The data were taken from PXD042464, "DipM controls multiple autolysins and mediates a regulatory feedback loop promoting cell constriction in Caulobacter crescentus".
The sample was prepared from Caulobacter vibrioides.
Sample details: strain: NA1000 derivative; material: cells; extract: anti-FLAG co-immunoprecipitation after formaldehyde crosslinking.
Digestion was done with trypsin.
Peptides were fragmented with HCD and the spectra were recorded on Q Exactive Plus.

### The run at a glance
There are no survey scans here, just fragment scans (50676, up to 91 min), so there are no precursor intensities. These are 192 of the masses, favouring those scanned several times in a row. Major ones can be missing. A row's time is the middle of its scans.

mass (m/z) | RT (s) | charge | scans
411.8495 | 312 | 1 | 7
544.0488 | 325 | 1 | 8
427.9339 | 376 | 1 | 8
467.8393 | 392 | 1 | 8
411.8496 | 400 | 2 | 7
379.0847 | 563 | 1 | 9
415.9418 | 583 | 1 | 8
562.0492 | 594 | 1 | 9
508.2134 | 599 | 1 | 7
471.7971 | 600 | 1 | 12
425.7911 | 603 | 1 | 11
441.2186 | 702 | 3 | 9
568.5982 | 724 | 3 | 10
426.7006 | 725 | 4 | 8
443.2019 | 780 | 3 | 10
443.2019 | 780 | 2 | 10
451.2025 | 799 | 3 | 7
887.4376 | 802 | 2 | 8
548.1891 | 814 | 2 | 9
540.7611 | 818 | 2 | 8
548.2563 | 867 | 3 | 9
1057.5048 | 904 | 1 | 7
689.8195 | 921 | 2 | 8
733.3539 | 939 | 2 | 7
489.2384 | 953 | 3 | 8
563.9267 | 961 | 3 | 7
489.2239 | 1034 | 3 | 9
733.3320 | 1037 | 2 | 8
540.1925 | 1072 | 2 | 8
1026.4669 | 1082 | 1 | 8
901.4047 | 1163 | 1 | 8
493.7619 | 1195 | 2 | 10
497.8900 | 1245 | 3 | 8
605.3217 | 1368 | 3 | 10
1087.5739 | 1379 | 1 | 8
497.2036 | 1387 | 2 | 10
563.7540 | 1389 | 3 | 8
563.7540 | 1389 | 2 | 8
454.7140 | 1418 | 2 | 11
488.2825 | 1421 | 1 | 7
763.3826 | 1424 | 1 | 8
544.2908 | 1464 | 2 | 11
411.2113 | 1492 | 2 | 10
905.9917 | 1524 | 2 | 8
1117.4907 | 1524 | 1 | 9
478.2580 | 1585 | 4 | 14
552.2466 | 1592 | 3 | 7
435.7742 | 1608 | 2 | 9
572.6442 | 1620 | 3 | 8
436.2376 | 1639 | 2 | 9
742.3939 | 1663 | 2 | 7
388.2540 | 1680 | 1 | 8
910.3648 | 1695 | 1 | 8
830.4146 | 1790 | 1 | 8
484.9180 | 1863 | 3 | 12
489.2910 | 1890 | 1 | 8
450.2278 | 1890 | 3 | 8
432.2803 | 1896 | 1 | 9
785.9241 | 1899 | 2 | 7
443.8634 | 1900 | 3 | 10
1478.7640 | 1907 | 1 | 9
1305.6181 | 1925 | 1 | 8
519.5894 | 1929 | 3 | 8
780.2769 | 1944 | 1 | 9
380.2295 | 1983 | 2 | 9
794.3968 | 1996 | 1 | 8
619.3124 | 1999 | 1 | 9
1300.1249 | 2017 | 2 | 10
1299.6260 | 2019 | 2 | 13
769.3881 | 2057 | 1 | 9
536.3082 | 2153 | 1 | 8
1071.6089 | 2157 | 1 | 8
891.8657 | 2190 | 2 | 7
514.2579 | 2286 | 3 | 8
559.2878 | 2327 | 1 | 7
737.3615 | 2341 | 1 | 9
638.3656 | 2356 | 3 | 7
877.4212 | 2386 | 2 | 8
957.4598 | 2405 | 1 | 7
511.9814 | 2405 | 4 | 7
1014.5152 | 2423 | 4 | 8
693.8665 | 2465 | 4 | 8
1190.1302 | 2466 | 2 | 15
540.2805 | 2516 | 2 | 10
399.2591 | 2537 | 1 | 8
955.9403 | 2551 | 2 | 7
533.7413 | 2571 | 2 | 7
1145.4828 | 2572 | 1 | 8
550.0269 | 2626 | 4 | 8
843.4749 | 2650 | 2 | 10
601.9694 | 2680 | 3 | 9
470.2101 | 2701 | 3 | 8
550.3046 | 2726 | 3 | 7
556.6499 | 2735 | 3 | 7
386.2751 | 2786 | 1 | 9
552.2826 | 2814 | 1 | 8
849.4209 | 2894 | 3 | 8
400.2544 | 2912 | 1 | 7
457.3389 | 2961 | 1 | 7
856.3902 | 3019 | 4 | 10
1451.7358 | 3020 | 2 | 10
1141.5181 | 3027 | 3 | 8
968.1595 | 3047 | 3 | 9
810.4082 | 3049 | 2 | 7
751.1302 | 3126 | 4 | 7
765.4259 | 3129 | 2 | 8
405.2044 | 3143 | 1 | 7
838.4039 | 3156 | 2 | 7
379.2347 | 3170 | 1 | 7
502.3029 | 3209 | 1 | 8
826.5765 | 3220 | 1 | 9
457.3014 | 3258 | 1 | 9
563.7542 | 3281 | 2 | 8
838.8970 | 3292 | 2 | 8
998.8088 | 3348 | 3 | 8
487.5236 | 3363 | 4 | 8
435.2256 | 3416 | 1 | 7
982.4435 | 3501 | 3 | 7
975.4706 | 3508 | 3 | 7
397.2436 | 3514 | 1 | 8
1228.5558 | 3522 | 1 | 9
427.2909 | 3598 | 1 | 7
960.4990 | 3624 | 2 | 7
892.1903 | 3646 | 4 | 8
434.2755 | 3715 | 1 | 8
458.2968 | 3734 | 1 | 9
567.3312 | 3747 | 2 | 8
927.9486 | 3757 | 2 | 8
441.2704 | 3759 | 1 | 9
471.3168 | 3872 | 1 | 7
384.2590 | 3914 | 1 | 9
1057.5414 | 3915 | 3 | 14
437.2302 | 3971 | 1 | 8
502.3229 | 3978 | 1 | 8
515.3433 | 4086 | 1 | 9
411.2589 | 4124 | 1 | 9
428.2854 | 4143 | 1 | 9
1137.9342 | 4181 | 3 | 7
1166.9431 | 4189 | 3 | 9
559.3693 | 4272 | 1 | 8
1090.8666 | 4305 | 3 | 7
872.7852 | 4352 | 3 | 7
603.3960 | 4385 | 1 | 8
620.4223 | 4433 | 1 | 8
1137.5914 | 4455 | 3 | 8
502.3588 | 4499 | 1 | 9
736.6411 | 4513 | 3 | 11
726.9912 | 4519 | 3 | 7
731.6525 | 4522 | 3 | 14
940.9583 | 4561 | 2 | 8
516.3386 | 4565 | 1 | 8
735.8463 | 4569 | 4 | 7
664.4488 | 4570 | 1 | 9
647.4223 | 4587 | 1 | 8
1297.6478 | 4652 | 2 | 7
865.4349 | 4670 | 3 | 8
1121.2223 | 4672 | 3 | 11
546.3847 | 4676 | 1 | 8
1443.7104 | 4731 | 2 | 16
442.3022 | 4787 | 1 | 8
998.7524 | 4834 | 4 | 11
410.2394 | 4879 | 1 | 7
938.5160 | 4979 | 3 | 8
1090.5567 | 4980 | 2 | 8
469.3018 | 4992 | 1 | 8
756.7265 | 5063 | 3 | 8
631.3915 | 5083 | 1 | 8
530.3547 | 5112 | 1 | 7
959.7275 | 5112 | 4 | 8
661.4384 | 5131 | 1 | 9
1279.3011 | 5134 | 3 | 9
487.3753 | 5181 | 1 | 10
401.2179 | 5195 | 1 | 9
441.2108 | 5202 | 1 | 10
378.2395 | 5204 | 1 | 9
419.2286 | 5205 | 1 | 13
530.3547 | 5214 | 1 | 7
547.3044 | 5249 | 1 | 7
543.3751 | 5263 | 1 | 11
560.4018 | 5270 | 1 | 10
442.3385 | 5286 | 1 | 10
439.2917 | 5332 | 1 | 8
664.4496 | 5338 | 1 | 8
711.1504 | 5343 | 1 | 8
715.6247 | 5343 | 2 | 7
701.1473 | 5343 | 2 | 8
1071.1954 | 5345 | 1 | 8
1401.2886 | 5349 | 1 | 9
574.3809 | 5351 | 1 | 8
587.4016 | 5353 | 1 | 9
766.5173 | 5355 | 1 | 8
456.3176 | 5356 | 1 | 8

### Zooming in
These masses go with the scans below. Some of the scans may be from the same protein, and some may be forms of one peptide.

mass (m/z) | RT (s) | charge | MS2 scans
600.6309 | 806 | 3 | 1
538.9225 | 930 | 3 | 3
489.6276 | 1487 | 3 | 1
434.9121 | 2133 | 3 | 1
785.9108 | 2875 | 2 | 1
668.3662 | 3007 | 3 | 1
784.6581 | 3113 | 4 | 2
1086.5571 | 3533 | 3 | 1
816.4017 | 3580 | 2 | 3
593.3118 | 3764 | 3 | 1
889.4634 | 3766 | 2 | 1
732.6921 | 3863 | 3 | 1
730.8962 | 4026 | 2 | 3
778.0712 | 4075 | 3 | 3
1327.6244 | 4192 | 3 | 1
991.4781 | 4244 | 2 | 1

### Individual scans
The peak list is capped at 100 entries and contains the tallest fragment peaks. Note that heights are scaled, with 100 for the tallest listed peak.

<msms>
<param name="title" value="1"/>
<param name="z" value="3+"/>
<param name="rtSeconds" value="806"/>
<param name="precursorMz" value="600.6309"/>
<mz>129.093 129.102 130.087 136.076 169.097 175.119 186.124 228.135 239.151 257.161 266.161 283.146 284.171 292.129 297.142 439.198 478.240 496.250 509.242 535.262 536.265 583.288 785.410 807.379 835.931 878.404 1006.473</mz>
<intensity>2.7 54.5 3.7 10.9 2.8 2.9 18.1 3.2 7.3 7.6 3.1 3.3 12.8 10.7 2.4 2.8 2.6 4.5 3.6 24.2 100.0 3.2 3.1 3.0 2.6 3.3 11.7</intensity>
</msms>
Best match: GKAFYQVGAASHSPDHK
Est. probability: 99%
Fragment assignments: [(129.102, "y1-H2O"), (130.087, "y1-NH3"), (136.076, "immonium Y"), (169.097, "b2-NH3"), (186.124, "b2"), (228.135, "VGA internal"), (239.151, "b3-H2O"), (257.161, "b3"), (266.161, "y2-H2O"), (283.146, "y5-H2O++"), (284.171, "y2"), (439.198, "FYQ internal"), (478.240, "y4-H2O"), (496.250, "y4"), (583.288, "y5"), (807.379, "y7"), (878.404, "y8"), (1006.473, "y10")]

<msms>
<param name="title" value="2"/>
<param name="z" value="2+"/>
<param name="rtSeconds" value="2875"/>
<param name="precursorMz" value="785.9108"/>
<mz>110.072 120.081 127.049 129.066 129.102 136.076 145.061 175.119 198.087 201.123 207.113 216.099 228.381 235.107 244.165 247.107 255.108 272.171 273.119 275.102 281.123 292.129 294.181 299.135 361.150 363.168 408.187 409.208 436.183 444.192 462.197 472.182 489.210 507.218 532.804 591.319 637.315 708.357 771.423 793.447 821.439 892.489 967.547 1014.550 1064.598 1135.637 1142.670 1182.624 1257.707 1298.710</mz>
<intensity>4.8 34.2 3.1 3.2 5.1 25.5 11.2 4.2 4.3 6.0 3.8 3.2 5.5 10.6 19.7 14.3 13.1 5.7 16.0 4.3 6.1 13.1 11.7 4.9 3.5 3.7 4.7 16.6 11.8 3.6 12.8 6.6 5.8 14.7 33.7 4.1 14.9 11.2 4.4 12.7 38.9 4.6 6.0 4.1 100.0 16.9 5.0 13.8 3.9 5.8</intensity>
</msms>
Best match: GSQYAPPVDLDALPK
Est. probability: 99%
Fragment assignments: [(127.049, "b2-H2O"), (129.102, "y1-H2O"), (136.076, "immonium Y"), (145.061, "b2"), (198.087, "SQ-H2O internal"), (207.113, "YA-CO internal"), (216.099, "SQ internal"), (235.107, "YA internal"), (244.165, "y2"), (255.108, "b3-H2O"), (273.119, "b3"), (292.129, "QY internal"), (294.181, "PPV internal"), (363.168, "QYA internal"), (408.187, "a4"), (409.208, "PPVD internal"), (436.183, "b4"), (489.210, "b5-H2O"), (507.218, "b5"), (532.804, "y10++"), (637.315, "PPVDLD internal"), (771.423, "y7"), (967.547, "y9"), (1064.598, "y10"), (1135.637, "y11"), (1298.710, "y12")]

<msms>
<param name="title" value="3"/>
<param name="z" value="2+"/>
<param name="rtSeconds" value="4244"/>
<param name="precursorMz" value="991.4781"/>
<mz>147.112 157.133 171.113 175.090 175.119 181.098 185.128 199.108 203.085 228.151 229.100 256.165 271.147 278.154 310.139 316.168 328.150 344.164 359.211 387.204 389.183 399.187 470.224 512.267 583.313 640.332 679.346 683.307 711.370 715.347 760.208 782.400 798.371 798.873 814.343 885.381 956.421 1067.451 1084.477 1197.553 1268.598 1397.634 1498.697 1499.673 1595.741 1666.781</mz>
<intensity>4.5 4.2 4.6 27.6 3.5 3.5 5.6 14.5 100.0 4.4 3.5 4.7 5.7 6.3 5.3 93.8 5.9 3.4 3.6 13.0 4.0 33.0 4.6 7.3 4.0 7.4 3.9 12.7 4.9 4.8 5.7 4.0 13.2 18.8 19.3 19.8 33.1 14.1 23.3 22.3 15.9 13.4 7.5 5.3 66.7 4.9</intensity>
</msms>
Best match: AMLAPTEALQAAMFEEMK
Est. probability: 99%
Fragment assignments: [(147.112, "y1"), (157.133, "LA-CO internal"), (171.113, "PT-CO internal"), (175.090, "a2"), (181.098, "PT-H2O internal"), (185.128, "LA internal"), (199.108, "PT internal"), (203.085, "b2"), (278.154, "y2"), (310.139, "PTE-H2O internal"), (316.168, "b3"), (328.150, "PTE internal"), (359.211, "a4"), (387.204, "b4"), (389.183, "y3-H2O"), (399.187, "APTE internal"), (512.267, "PTEAL internal"), (640.332, "PTEALQ internal"), (683.307, "y5"), (798.371, "y14++"), (798.873, "y14++ M+1"), (814.343, "y6"), (885.381, "y7"), (956.421, "y8"), (1067.451, "y9-NH3"), (1084.477, "y9"), (1197.553, "y10"), (1268.598, "y11"), (1397.634, "y12"), (1498.697, "y13"), (1595.741, "y14"), (1666.781, "y15")]

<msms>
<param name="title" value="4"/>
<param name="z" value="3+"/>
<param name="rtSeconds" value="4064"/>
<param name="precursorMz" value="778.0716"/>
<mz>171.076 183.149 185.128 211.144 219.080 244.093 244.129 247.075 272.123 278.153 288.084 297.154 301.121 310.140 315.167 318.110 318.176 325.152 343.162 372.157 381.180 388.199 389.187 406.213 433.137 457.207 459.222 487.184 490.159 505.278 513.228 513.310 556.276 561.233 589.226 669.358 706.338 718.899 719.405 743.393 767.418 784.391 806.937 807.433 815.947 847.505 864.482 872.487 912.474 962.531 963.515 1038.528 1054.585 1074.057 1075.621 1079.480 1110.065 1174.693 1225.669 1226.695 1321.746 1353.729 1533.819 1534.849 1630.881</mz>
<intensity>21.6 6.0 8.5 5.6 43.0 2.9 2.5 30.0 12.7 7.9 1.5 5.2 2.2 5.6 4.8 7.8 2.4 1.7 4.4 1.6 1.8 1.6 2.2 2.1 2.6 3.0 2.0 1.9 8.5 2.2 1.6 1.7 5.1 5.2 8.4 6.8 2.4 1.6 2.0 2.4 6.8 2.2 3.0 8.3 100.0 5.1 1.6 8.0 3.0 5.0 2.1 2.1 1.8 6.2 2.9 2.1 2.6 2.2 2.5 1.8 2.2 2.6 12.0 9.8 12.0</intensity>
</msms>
Best match: DMADGVIPPDFVIDKTLVQMK
Est. probability: 99%
Fragment assignments: [(183.149, "IP-CO internal"), (211.144, "IP internal"), (219.080, "a2"), (244.093, "ADG internal"), (244.129, "DK internal"), (247.075, "b2"), (272.123, "DGV internal"), (278.153, "y2"), (310.140, "PPD internal"), (318.110, "b3"), (343.162, "ADGV internal"), (388.199, "y3-H2O"), (389.187, "y3-NH3"), (406.213, "y3"), (433.137, "b4"), (457.207, "PPDF internal"), (459.222, "PDFV internal"), (490.159, "b5"), (505.278, "y4"), (556.276, "PPDFV internal"), (561.233, "a6"), (589.226, "b6"), (669.358, "PPDFVI internal"), (718.899, "y12++"), (719.405, "y6"), (767.418, "y13++"), (806.937, "y14-H2O++"), (807.433, "y14-NH3++"), (815.947, "y14++"), (847.505, "y7"), (872.487, "y15++"), (962.531, "y8"), (1075.621, "y9"), (1174.693, "y10"), (1321.746, "y11"), (1533.819, "y13"), (1630.881, "y14")]

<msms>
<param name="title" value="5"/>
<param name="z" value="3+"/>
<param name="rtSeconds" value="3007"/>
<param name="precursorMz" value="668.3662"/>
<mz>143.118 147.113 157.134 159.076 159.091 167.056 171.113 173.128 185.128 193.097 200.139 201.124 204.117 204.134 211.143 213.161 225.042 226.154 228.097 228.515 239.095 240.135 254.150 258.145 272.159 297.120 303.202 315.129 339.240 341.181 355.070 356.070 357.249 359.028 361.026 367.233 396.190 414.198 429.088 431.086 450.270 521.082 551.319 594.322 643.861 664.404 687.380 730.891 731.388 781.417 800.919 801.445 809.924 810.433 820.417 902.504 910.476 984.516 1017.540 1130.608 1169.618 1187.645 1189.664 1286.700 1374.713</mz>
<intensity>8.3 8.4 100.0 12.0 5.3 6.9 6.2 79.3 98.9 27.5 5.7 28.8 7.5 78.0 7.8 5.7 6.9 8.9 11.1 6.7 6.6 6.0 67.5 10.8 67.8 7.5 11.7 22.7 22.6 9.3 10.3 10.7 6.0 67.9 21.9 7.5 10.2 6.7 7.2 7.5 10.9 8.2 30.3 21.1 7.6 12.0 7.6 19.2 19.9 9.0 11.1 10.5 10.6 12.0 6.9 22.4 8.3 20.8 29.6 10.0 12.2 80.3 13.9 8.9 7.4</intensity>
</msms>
Best match: LASLGTSSVGLDTHLTFVGK
Est. probability: 99%
Fragment assignments: [(143.118, "LG-CO internal"), (147.113, "y1"), (157.134, "a2"), (159.076, "AS internal"), (171.113, "LG internal"), (173.128, "SL-CO internal"), (185.128, "b2"), (201.124, "SL internal"), (204.134, "y2"), (240.135, "SLG-H2O internal"), (254.150, "b3-H2O"), (258.145, "SLG internal"), (272.159, "b3"), (303.202, "y3"), (367.233, "b4-H2O"), (450.270, "y4"), (551.319, "y5"), (594.322, "y11++"), (643.861, "y12++"), (664.404, "y6"), (687.380, "y13++"), (730.891, "y14++"), (731.388, "y14++ M+1"), (781.417, "y15++"), (800.919, "y16-H2O++"), (809.924, "y16++"), (810.433, "y16++ M+1"), (902.504, "y8"), (1017.540, "y9"), (1130.608, "y10"), (1169.618, "y11-H2O"), (1187.645, "y11"), (1286.700, "y12")]

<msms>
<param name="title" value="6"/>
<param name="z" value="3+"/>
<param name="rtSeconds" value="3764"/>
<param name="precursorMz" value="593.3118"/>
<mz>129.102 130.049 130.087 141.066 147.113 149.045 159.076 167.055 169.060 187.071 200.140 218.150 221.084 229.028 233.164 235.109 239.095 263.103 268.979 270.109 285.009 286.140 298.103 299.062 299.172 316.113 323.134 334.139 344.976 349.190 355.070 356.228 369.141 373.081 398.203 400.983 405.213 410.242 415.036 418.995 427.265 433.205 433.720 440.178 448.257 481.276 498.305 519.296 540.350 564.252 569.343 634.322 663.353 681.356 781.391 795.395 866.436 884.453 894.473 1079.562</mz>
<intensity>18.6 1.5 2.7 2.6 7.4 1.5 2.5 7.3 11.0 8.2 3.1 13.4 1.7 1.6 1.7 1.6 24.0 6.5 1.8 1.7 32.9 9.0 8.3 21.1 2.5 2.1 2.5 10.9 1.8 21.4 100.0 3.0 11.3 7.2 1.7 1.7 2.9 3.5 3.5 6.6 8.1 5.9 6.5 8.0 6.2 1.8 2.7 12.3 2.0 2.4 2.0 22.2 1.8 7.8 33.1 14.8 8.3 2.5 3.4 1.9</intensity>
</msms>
Best match: EGEAAKLNALFDAVMAK
Est. probability: 99%
Fragment assignments: [(129.102, "y1-H2O"), (130.087, "y1-NH3"), (147.113, "y1"), (159.076, "a2"), (169.060, "b2-H2O"), (187.071, "b2"), (200.140, "y2-H2O"), (218.150, "y2"), (235.109, "FD-CO internal"), (263.103, "FD internal"), (286.140, "DAV internal"), (298.103, "b3-H2O"), (299.172, "LNA internal"), (316.113, "b3"), (334.139, "FDA internal"), (349.190, "y3"), (356.228, "KLN internal"), (369.141, "b4-H2O"), (398.203, "b8-H2O++"), (427.265, "AKLN internal"), (433.205, "FDAV internal"), (433.720, "b9-H2O++"), (440.178, "b5-H2O"), (448.257, "y4"), (519.296, "y5"), (634.322, "y6"), (681.356, "b7-H2O"), (781.391, "y7"), (795.395, "b8-H2O"), (866.436, "b9-H2O"), (884.453, "b9"), (894.473, "y8"), (1079.562, "y10")]

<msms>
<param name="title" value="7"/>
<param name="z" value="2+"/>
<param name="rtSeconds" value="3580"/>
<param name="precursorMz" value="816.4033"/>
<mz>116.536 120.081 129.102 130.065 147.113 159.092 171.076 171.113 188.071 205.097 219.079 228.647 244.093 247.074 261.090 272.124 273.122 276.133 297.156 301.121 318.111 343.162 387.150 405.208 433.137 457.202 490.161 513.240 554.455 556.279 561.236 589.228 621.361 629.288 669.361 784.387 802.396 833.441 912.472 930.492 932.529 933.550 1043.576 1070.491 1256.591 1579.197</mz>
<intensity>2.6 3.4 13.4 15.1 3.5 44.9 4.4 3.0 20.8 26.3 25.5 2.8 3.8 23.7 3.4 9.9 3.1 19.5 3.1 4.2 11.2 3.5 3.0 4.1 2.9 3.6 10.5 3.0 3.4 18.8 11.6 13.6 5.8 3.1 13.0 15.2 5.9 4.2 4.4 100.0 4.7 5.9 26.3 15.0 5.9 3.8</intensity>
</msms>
Compared with scan 4, this peptide measures about 700.40 Da lighter. Shared peaks include scan 4's b2, b3, b4, b5 and b6. Shifted by that mass: scan 4's y11 to 621.361 (y5 here), y14 to 930.492 (y8 here).
Best match: DMADGVIPPDFVIDK
Est. probability: 99%
Fragment assignments: [(120.081, "immonium F"), (129.102, "y1-H2O"), (147.113, "y1"), (219.079, "a2"), (244.093, "ADG internal"), (247.074, "b2"), (272.124, "DGV internal"), (318.111, "b3"), (343.162, "ADGV internal"), (433.137, "b4"), (490.161, "b5"), (556.279, "PPDFV internal"), (561.236, "a6"), (589.228, "b6"), (621.361, "y5"), (669.361, "PPDFVI internal"), (833.441, "y7"), (930.492, "y8"), (1043.576, "y9")]

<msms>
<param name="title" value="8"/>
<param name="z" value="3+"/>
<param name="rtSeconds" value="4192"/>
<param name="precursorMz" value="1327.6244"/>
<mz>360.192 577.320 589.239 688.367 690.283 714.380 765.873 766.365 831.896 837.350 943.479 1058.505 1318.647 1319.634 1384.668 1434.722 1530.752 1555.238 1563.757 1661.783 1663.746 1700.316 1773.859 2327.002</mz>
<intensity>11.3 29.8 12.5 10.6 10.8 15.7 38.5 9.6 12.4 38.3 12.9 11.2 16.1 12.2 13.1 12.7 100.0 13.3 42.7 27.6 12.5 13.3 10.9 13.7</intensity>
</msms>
Best match: FTYGGGGSGAPYVLSQLTGSYQQMPDFLDTQHSIETK
Est. probability: 60%
Fragment assignments: [(360.192, "PYV internal"), (577.320, "y5"), (688.367, "PYVLSQ internal"), (714.380, "y6"), (765.873, "y13++"), (837.350, "b10-H2O"), (943.479, "y8"), (1058.505, "y9"), (1318.647, "y11"), (1530.752, "y13"), (1555.238, "y27-NH3++"), (1563.757, "y27++"), (1661.783, "y14")]

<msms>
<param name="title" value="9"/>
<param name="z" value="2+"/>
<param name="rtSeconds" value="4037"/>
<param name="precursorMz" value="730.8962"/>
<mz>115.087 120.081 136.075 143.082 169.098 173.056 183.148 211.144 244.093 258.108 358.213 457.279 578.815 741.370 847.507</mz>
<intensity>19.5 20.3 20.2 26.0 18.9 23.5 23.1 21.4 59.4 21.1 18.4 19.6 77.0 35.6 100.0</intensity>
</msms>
Best match: AADGAEVPIFVLMK
Est. probability: 60%
Fragment assignments: [(115.087, "a2"), (120.081, "immonium F"), (143.082, "b2"), (244.093, "ADG internal"), (258.108, "b3"), (358.213, "PIF internal"), (457.279, "VPIF internal"), (847.507, "y7")]

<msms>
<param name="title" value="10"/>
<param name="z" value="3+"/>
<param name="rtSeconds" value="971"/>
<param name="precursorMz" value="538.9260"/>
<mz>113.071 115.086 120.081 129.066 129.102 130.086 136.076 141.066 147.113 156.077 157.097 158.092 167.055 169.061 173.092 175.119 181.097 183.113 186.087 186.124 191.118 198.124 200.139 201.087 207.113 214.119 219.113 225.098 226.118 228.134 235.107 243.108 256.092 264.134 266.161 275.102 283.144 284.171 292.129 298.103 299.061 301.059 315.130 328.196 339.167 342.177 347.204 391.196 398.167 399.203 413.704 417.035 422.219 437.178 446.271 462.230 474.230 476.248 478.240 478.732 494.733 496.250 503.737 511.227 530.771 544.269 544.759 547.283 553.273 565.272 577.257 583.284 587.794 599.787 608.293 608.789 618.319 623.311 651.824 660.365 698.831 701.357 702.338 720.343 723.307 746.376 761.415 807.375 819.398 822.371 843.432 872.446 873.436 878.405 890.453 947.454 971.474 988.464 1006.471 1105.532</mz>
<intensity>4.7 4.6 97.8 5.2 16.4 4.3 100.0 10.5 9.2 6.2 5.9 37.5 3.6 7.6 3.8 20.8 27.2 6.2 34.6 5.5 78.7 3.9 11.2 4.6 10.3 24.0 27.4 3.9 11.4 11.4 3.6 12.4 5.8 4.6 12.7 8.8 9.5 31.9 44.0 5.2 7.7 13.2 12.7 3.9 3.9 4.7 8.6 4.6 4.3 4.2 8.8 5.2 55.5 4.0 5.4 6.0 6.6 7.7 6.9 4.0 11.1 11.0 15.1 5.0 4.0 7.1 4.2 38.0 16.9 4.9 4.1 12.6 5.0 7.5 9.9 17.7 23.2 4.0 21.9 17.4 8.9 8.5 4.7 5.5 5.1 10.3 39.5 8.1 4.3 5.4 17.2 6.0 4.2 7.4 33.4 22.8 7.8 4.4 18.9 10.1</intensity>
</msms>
Compared with scan 1, the neutral mass is about 185.11 Da lighter. Recurring here: scan 1's y2, y4, y5, y7, y8 and y10.
Best match: AFYQVGAASHSPDHK
Est. probability: 99%
Fragment assignments: [(120.081, "immonium F"), (129.066, "GA internal"), (129.102, "y1-H2O"), (130.086, "y1-NH3"), (136.076, "immonium Y"), (147.113, "y1"), (157.097, "VG internal"), (191.118, "a2"), (200.139, "QV-CO internal"), (219.113, "b2"), (225.098, "SH internal"), (228.134, "QV internal"), (264.134, "YQ-CO internal"), (266.161, "y2-H2O"), (283.144, "y5-H2O++"), (284.171, "y2"), (292.129, "YQ internal"), (391.196, "YQV internal"), (399.203, "y3"), (437.178, "HSPD internal"), (478.240, "y4-H2O"), (494.733, "y10-H2O++"), (496.250, "y4"), (503.737, "y10++"), (544.269, "y11-H2O++"), (544.759, "y11-NH3++"), (553.273, "y11++"), (565.272, "y5-H2O"), (583.284, "y5"), (599.787, "b12-H2O++"), (608.293, "y12-H2O++"), (608.789, "b12++"), (698.831, "y13++"), (702.338, "y6-H2O"), (720.343, "y6"), (807.375, "y7"), (878.405, "y8"), (988.464, "y10-H2O"), (1006.471, "y10"), (1105.532, "y11")]
Apparently also in the isolation window: NAETLAETAR, charge 2, m/z 538.27; its peaks: y1 175.119, b2 186.087, b3 315.130, y3 347.204, y4 476.248, y5 547.283, y6 660.365, y7 761.415, y8 890.453

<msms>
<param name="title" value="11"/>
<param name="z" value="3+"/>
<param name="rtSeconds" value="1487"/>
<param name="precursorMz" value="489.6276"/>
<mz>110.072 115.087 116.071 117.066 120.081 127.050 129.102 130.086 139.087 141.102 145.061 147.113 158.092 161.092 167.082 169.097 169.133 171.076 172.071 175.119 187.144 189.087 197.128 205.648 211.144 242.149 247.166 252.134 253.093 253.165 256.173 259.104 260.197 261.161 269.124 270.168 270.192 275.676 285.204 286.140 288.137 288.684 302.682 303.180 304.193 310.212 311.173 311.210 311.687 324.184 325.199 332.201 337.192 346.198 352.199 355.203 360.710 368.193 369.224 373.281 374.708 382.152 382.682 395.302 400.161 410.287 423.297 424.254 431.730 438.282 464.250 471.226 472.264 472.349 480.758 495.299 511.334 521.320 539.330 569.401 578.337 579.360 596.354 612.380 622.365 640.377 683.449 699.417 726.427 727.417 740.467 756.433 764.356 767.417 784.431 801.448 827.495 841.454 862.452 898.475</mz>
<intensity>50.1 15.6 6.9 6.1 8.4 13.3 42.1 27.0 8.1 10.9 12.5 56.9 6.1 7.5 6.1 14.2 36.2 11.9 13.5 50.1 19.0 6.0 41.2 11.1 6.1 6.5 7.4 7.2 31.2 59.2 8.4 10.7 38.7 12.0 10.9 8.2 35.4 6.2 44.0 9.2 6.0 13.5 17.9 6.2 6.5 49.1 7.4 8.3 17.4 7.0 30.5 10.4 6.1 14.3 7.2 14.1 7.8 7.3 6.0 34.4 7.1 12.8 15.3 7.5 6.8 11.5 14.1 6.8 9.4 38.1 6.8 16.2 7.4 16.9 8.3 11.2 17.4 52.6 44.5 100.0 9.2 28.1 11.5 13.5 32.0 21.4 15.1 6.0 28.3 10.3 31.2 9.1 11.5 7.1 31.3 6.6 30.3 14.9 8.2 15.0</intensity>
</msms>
Best match: LRPATTSGNPVLLK
Est. probability: 99%
Fragment assignments: [(117.066, "SG-CO internal"), (127.050, "SG-H2O internal"), (129.102, "y1-H2O"), (130.086, "y1-NH3"), (141.102, "PA-CO internal"), (145.061, "SG internal"), (147.113, "y1"), (161.092, "TS-CO internal"), (169.097, "PA internal"), (169.133, "PV-CO internal"), (171.076, "TS-H2O internal"), (172.071, "GN internal"), (175.119, "b3-H2O++"), (187.144, "y3++"), (189.087, "TS internal"), (197.128, "PV internal"), (253.165, "b2-NH3"), (259.104, "SGN internal"), (260.197, "y2"), (261.161, "b5-H2O++"), (269.124, "GNP internal"), (270.168, "b5++"), (270.192, "b2"), (285.204, "y5++"), (310.212, "PVL internal"), (311.173, "NPV internal"), (311.687, "b6-H2O++"), (325.199, "RPA internal"), (355.203, "b7-H2O++"), (368.193, "GNPV internal"), (373.281, "y3"), (410.287, "a4"), (423.297, "PVLL internal"), (424.254, "NPVL internal"), (438.282, "b4"), (472.349, "y4"), (511.334, "a5"), (521.320, "b5-H2O"), (539.330, "b5"), (569.401, "y5"), (612.380, "a6"), (622.365, "b6-H2O"), (640.377, "b6"), (683.449, "y6"), (740.467, "y7"), (756.433, "a8"), (784.431, "b8"), (827.495, "y8"), (898.475, "b9")]
Apparently also in the isolation window: HDFPLPPR, charge 2, m/z 489.76; its peaks: b2 253.093, y3 369.224, b3 400.161, y5 579.360, y6 726.427, y7 841.454

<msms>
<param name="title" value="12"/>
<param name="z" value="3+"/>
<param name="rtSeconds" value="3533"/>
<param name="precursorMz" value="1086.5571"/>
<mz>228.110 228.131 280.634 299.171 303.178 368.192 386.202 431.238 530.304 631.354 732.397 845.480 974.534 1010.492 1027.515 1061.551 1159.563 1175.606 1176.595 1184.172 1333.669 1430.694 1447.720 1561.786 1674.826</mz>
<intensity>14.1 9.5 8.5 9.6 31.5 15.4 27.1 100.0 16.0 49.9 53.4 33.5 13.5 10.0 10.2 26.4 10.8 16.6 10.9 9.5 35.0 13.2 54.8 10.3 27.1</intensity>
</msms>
Best match: ALNSINTNAGAMIALQNLNGTNSELTTVQQR
Est. probability: 99%
Fragment assignments: [(299.171, "b3"), (303.178, "y2"), (368.192, "b4-H2O"), (386.202, "b4"), (431.238, "y3"), (530.304, "y4"), (631.354, "y5"), (732.397, "y6"), (845.480, "y7"), (974.534, "y8"), (1010.492, "b11-NH3"), (1027.515, "b11"), (1061.551, "y9"), (1175.606, "y10"), (1333.669, "y12"), (1430.694, "y13-NH3"), (1447.720, "y13"), (1674.826, "y15")]

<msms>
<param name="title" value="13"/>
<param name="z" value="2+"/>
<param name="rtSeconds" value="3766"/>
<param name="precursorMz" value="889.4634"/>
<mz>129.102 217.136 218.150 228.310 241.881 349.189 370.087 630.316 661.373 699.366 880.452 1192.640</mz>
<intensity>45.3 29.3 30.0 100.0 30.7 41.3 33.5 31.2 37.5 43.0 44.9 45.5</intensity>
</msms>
Best match: EGEAAKLNALFDAVMAK
Est. probability: 90%
Fragment assignments: [(129.102, "y1-H2O"), (218.150, "y2"), (349.189, "y3"), (630.316, "b12++"), (699.366, "b7"), (880.452, "p-H2O++"), (1192.640, "y11")]

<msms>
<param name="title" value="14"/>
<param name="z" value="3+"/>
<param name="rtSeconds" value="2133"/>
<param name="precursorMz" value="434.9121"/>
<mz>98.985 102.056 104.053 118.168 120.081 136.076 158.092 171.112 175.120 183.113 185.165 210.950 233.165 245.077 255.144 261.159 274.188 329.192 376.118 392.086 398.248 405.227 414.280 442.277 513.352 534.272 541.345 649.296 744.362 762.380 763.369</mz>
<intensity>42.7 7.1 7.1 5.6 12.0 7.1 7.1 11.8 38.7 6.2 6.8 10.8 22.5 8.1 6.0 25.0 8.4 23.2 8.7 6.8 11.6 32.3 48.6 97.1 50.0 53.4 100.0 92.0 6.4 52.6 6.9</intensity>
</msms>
Best match: RATIVLDEMVR
Est. probability: 99%
Fragment assignments: [(102.056, "immonium E"), (104.053, "immonium M"), (158.092, "y1-NH3"), (175.120, "y1"), (245.077, "DE internal"), (274.188, "y2"), (329.192, "b3"), (376.118, "DEM internal"), (405.227, "y3"), (414.280, "a4"), (442.277, "b4"), (513.352, "a5"), (534.272, "y4"), (541.345, "b5"), (649.296, "y5"), (762.380, "y6")]

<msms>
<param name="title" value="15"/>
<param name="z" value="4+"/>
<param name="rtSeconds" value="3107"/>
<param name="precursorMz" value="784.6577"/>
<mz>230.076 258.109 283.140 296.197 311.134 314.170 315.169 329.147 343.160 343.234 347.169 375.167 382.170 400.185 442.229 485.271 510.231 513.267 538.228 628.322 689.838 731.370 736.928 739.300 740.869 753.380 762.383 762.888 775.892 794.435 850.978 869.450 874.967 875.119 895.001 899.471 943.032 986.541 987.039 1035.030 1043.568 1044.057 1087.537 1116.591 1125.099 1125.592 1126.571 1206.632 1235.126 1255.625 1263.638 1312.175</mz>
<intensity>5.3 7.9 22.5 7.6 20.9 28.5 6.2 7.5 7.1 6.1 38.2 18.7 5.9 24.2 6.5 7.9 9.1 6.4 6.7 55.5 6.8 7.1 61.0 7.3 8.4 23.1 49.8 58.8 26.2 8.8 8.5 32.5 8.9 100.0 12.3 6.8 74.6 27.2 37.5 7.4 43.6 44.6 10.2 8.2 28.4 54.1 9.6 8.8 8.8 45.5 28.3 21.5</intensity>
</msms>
Best match: AIEAGAPGGYYNSPSLDGKRPGIYWINLR
Est. probability: 90%
Fragment assignments: [(258.109, "EAG internal"), (283.140, "GAPG internal"), (314.170, "b3"), (329.147, "EAGA internal"), (375.167, "PGGY internal"), (442.229, "b5"), (485.271, "a6"), (513.267, "b6"), (538.228, "PGGYY internal"), (736.928, "y12++"), (794.435, "y13++"), (850.978, "y14++"), (875.119, "y23+++"), (943.032, "y16++"), (986.541, "y17++"), (987.039, "y17++ M+1"), (1035.030, "y18-NH3++"), (1043.568, "y18++"), (1116.591, "y19-NH3++"), (1125.099, "y19++"), (1125.592, "y19++ M+1"), (1206.632, "y20++"), (1235.126, "y21++"), (1263.638, "y22++"), (1312.175, "y23++")]

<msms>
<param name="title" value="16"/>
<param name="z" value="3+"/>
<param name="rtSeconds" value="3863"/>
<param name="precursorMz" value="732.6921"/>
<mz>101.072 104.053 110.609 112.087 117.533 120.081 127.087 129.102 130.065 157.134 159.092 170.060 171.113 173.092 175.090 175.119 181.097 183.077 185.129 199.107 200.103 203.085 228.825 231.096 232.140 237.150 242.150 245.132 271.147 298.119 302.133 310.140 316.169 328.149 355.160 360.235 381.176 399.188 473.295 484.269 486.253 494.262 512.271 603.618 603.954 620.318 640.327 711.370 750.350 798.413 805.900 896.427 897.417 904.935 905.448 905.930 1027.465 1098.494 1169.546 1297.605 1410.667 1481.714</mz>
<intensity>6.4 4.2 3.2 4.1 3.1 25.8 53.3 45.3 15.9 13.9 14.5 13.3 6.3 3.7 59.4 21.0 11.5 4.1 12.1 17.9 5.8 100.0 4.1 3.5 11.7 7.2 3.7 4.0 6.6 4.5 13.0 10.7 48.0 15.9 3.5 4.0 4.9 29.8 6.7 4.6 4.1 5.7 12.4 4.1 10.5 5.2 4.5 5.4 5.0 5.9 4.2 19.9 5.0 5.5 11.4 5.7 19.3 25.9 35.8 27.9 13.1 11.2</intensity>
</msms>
Best match: AMLAPTEALQAAMFEEMKGR picked at isotope +1
Est. probability: 99%
Fragment assignments: [(101.072, "immonium Q"), (104.053, "immonium M"), (112.087, "immonium R-NH3"), (120.081, "immonium F"), (157.134, "LA-CO internal"), (171.113, "PT-CO internal"), (175.090, "a2"), (175.119, "y1"), (181.097, "PT-H2O internal"), (185.129, "LA internal"), (199.107, "PT internal"), (200.103, "QA internal"), (203.085, "b2"), (231.096, "TE internal"), (232.140, "y2"), (242.150, "LQ internal"), (245.132, "ML internal"), (302.133, "TEA internal"), (310.140, "PTE-H2O internal"), (316.169, "b3"), (328.149, "PTE internal"), (360.235, "y3"), (399.188, "APTE internal"), (512.271, "PTEAL internal"), (620.318, "y5"), (640.327, "PTEALQ internal"), (805.900, "y14++"), (896.427, "y7"), (904.935, "y16++"), (1027.465, "y8"), (1098.494, "y9"), (1169.546, "y10"), (1297.605, "y11"), (1410.667, "y12"), (1481.714, "y13")]

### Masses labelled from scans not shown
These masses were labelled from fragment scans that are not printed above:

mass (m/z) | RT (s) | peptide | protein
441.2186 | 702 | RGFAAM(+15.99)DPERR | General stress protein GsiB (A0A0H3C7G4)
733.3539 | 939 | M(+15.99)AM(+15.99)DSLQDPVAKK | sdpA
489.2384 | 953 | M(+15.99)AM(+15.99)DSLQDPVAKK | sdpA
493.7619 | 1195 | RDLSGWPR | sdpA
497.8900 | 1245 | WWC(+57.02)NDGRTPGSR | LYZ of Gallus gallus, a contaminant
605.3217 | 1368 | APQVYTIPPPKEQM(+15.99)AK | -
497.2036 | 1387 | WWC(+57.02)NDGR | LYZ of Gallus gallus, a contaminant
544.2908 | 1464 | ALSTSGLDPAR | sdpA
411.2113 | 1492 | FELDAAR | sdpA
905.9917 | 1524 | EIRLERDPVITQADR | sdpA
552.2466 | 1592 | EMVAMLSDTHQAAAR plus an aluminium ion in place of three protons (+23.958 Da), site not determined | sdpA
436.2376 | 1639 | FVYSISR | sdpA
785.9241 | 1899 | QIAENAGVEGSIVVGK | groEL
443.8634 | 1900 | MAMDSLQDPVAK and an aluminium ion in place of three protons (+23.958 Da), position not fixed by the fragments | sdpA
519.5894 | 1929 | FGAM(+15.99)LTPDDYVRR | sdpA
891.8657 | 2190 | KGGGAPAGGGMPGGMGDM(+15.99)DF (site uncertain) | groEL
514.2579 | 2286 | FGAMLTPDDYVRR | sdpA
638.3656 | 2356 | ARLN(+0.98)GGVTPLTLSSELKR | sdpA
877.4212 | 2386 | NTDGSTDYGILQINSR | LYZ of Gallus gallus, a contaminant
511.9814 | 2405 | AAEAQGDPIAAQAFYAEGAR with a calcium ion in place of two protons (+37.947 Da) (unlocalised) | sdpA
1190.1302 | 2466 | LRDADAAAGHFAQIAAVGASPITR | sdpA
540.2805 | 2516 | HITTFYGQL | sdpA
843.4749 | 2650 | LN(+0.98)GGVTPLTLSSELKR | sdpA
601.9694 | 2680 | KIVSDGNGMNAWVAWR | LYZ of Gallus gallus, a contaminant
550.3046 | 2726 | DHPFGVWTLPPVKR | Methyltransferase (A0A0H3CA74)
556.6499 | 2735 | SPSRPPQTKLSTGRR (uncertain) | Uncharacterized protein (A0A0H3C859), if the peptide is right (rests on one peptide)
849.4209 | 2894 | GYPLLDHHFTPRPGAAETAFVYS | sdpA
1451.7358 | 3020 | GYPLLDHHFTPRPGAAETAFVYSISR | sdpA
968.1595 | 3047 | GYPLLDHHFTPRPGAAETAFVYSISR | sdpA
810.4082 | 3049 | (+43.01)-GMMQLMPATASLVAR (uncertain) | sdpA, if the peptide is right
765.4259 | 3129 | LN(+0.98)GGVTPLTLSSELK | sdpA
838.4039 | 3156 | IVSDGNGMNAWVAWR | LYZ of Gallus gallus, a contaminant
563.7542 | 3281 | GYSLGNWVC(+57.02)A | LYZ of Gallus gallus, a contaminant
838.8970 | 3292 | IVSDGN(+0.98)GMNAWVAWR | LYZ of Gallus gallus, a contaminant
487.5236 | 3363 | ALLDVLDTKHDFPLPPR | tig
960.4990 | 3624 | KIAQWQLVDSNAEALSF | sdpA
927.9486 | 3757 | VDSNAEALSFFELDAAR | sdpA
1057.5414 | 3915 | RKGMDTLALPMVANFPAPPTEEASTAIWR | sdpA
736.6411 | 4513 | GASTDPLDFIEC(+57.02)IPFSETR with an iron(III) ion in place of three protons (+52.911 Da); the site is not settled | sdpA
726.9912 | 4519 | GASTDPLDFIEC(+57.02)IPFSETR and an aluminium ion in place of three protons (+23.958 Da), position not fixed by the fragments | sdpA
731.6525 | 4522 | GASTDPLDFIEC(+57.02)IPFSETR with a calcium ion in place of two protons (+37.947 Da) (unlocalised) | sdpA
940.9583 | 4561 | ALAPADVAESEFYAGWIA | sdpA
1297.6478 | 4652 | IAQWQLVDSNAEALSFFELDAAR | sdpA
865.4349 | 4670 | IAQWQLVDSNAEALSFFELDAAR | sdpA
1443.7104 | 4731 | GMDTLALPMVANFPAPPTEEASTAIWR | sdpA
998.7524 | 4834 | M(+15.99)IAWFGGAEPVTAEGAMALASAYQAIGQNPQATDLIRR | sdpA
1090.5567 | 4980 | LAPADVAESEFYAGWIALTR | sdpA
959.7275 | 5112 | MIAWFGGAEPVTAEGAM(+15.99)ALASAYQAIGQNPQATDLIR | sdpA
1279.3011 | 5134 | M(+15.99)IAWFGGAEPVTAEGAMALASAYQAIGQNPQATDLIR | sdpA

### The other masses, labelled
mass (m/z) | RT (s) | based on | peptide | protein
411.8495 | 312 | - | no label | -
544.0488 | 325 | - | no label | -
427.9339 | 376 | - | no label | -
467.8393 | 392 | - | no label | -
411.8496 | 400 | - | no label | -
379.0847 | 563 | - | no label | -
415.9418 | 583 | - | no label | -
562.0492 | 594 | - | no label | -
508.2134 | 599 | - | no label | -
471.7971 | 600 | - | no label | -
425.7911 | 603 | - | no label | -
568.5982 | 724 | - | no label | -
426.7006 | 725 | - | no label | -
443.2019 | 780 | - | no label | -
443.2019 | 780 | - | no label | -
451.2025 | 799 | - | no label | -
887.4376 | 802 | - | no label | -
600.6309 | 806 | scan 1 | GKAFYQVGAASHSPDHK | ptrB
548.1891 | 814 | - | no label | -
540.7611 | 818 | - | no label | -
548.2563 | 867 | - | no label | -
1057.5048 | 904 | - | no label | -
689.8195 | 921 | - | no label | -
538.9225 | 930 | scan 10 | AFYQVGAASHSPDHK | ptrB
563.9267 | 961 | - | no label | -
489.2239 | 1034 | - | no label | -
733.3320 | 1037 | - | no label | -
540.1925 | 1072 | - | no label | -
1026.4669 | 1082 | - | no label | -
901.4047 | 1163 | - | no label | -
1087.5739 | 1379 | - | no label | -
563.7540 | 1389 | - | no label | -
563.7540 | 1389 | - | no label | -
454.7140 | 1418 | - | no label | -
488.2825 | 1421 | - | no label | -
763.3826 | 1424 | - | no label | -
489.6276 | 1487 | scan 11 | LRPATTSGNPVLLK | ptrB
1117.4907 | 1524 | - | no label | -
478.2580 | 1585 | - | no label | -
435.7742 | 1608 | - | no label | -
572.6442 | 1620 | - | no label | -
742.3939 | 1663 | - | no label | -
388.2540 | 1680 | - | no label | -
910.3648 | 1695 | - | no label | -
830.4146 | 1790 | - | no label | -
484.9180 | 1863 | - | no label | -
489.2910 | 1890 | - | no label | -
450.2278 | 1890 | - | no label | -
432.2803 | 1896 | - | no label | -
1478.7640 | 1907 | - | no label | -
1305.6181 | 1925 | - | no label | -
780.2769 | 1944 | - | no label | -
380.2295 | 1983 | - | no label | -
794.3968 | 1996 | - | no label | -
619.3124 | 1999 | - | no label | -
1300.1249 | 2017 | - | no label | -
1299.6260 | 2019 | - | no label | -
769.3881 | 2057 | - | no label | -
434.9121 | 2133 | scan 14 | RATIVLDEMVR | pbpX
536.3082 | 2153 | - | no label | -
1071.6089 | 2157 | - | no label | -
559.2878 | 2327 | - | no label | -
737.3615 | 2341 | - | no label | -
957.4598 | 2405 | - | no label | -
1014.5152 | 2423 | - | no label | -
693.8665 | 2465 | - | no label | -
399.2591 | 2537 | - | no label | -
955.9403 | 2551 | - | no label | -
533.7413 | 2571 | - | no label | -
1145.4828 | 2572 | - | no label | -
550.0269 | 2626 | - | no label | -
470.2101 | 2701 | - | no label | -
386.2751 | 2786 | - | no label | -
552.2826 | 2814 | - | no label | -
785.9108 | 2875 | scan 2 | GSQYAPPVDLDALPK | pbpX
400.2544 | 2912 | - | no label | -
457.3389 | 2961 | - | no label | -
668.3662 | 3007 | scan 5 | LASLGTSSVGLDTHLTFVGK | fljK
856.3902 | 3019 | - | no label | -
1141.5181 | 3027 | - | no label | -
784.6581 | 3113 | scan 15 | AIEAGAPGGYYNSPSLDGKRPGIYWINLR | Conserved hypothetical cytosolic protein (A0A0H3C6K4)
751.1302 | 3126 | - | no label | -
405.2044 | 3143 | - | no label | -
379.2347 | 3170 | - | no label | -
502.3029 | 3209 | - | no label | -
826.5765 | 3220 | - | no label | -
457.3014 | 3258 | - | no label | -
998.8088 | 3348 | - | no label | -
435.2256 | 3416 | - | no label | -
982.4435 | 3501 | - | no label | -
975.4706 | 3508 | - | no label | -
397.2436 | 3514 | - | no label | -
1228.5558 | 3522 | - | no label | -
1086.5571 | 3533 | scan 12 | ALNSINTNAGAMIALQNLNGTNSELTTVQQR | fljK
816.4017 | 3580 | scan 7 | DMADGVIPPDFVIDK | Conserved hypothetical cytosolic protein (A0A0H3C6K4)
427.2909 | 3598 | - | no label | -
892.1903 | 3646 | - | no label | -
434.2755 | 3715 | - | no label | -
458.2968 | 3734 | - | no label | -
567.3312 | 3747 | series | probably a PEG-type polymer or detergent, in a series 44.026 Da apart in neutral mass | -
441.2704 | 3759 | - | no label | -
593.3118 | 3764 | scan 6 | EGEAAKLNALFDAVMAK | Conserved hypothetical cytosolic protein (A0A0H3C6K4)
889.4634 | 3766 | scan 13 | EGEAAKLNALFDAVMAK | Conserved hypothetical cytosolic protein (A0A0H3C6K4)
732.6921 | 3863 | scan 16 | AMLAPTEALQAAMFEEMKGR picked at isotope +1 | ptrB
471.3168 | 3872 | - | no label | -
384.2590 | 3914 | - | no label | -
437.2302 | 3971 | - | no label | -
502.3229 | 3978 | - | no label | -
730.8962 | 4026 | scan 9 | AADGAEVPIFVLMK (uncertain) | ptrB, if the peptide is right
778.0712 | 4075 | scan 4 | DMADGVIPPDFVIDKTLVQMK | Conserved hypothetical cytosolic protein (A0A0H3C6K4)
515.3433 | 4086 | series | probably a PEG-type polymer or detergent, in a series 44.026 Da apart in neutral mass | -
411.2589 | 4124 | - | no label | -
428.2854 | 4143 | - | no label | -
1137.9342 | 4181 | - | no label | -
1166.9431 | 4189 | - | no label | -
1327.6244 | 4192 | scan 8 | FTYGGGGSGAPYVLSQLTGSYQQMPDFLDTQHSIETK (uncertain) | Conserved hypothetical cytosolic protein (A0A0H3C6K4), if the peptide is right
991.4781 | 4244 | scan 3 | AMLAPTEALQAAMFEEMK | ptrB
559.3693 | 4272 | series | probably a PEG-type polymer or detergent, in a series 44.026 Da apart in neutral mass | -
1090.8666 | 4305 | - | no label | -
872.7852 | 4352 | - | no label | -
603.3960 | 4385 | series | probably a PEG-type polymer or detergent, in a series 44.026 Da apart in neutral mass | -
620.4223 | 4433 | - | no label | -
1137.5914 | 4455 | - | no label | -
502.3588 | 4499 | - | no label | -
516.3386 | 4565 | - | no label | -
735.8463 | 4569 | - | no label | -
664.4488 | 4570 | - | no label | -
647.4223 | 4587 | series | probably a PEG-type polymer or detergent, in a series 44.026 Da apart in neutral mass | -
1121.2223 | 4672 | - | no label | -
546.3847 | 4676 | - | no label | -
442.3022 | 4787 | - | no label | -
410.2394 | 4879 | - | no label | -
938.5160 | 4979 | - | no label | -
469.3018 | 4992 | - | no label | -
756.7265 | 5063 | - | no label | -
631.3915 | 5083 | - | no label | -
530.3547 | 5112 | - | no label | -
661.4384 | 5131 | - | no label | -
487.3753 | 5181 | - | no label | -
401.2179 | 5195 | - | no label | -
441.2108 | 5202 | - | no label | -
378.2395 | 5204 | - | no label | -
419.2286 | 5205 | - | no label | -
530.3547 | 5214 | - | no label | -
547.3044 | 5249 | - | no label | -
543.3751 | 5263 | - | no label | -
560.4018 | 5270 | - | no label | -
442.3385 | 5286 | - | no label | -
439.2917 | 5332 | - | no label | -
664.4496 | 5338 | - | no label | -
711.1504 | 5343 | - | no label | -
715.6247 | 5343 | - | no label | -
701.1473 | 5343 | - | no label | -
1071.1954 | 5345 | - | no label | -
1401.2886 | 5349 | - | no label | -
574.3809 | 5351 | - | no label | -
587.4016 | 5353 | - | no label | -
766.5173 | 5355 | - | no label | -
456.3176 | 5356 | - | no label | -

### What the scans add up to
- Scans 1, 3, 10, 11 and 16: 5 peptides of Protease II PtrB (ptrB, A0A0H3C724). These scans cover residues 96-115, 167-183 and 679-692 of its 730 residues. Scan 9 may belong here too.
- Scans 2 and 14: 2 peptides of Multimodular transpeptidase-transglycosylase PbpX (pbpX, A0A0H3C6C5). These scans cover residues 77-91 and 236-246 of its 653 residues.
- Scans 4, 6, 7, 13 and 15: 4 peptides of Conserved hypothetical cytosolic protein (CCNA_01139, A0A0H3C6K4). These scans cover residues 30-46, 190-210 and 388-416 of its 607 residues. Scan 8 may belong here too.
- Scans 5 and 12: 2 peptides of Flagellin FljK (fljK, P18913). These scans cover residues 2-32 and 201-220 of its 273 residues.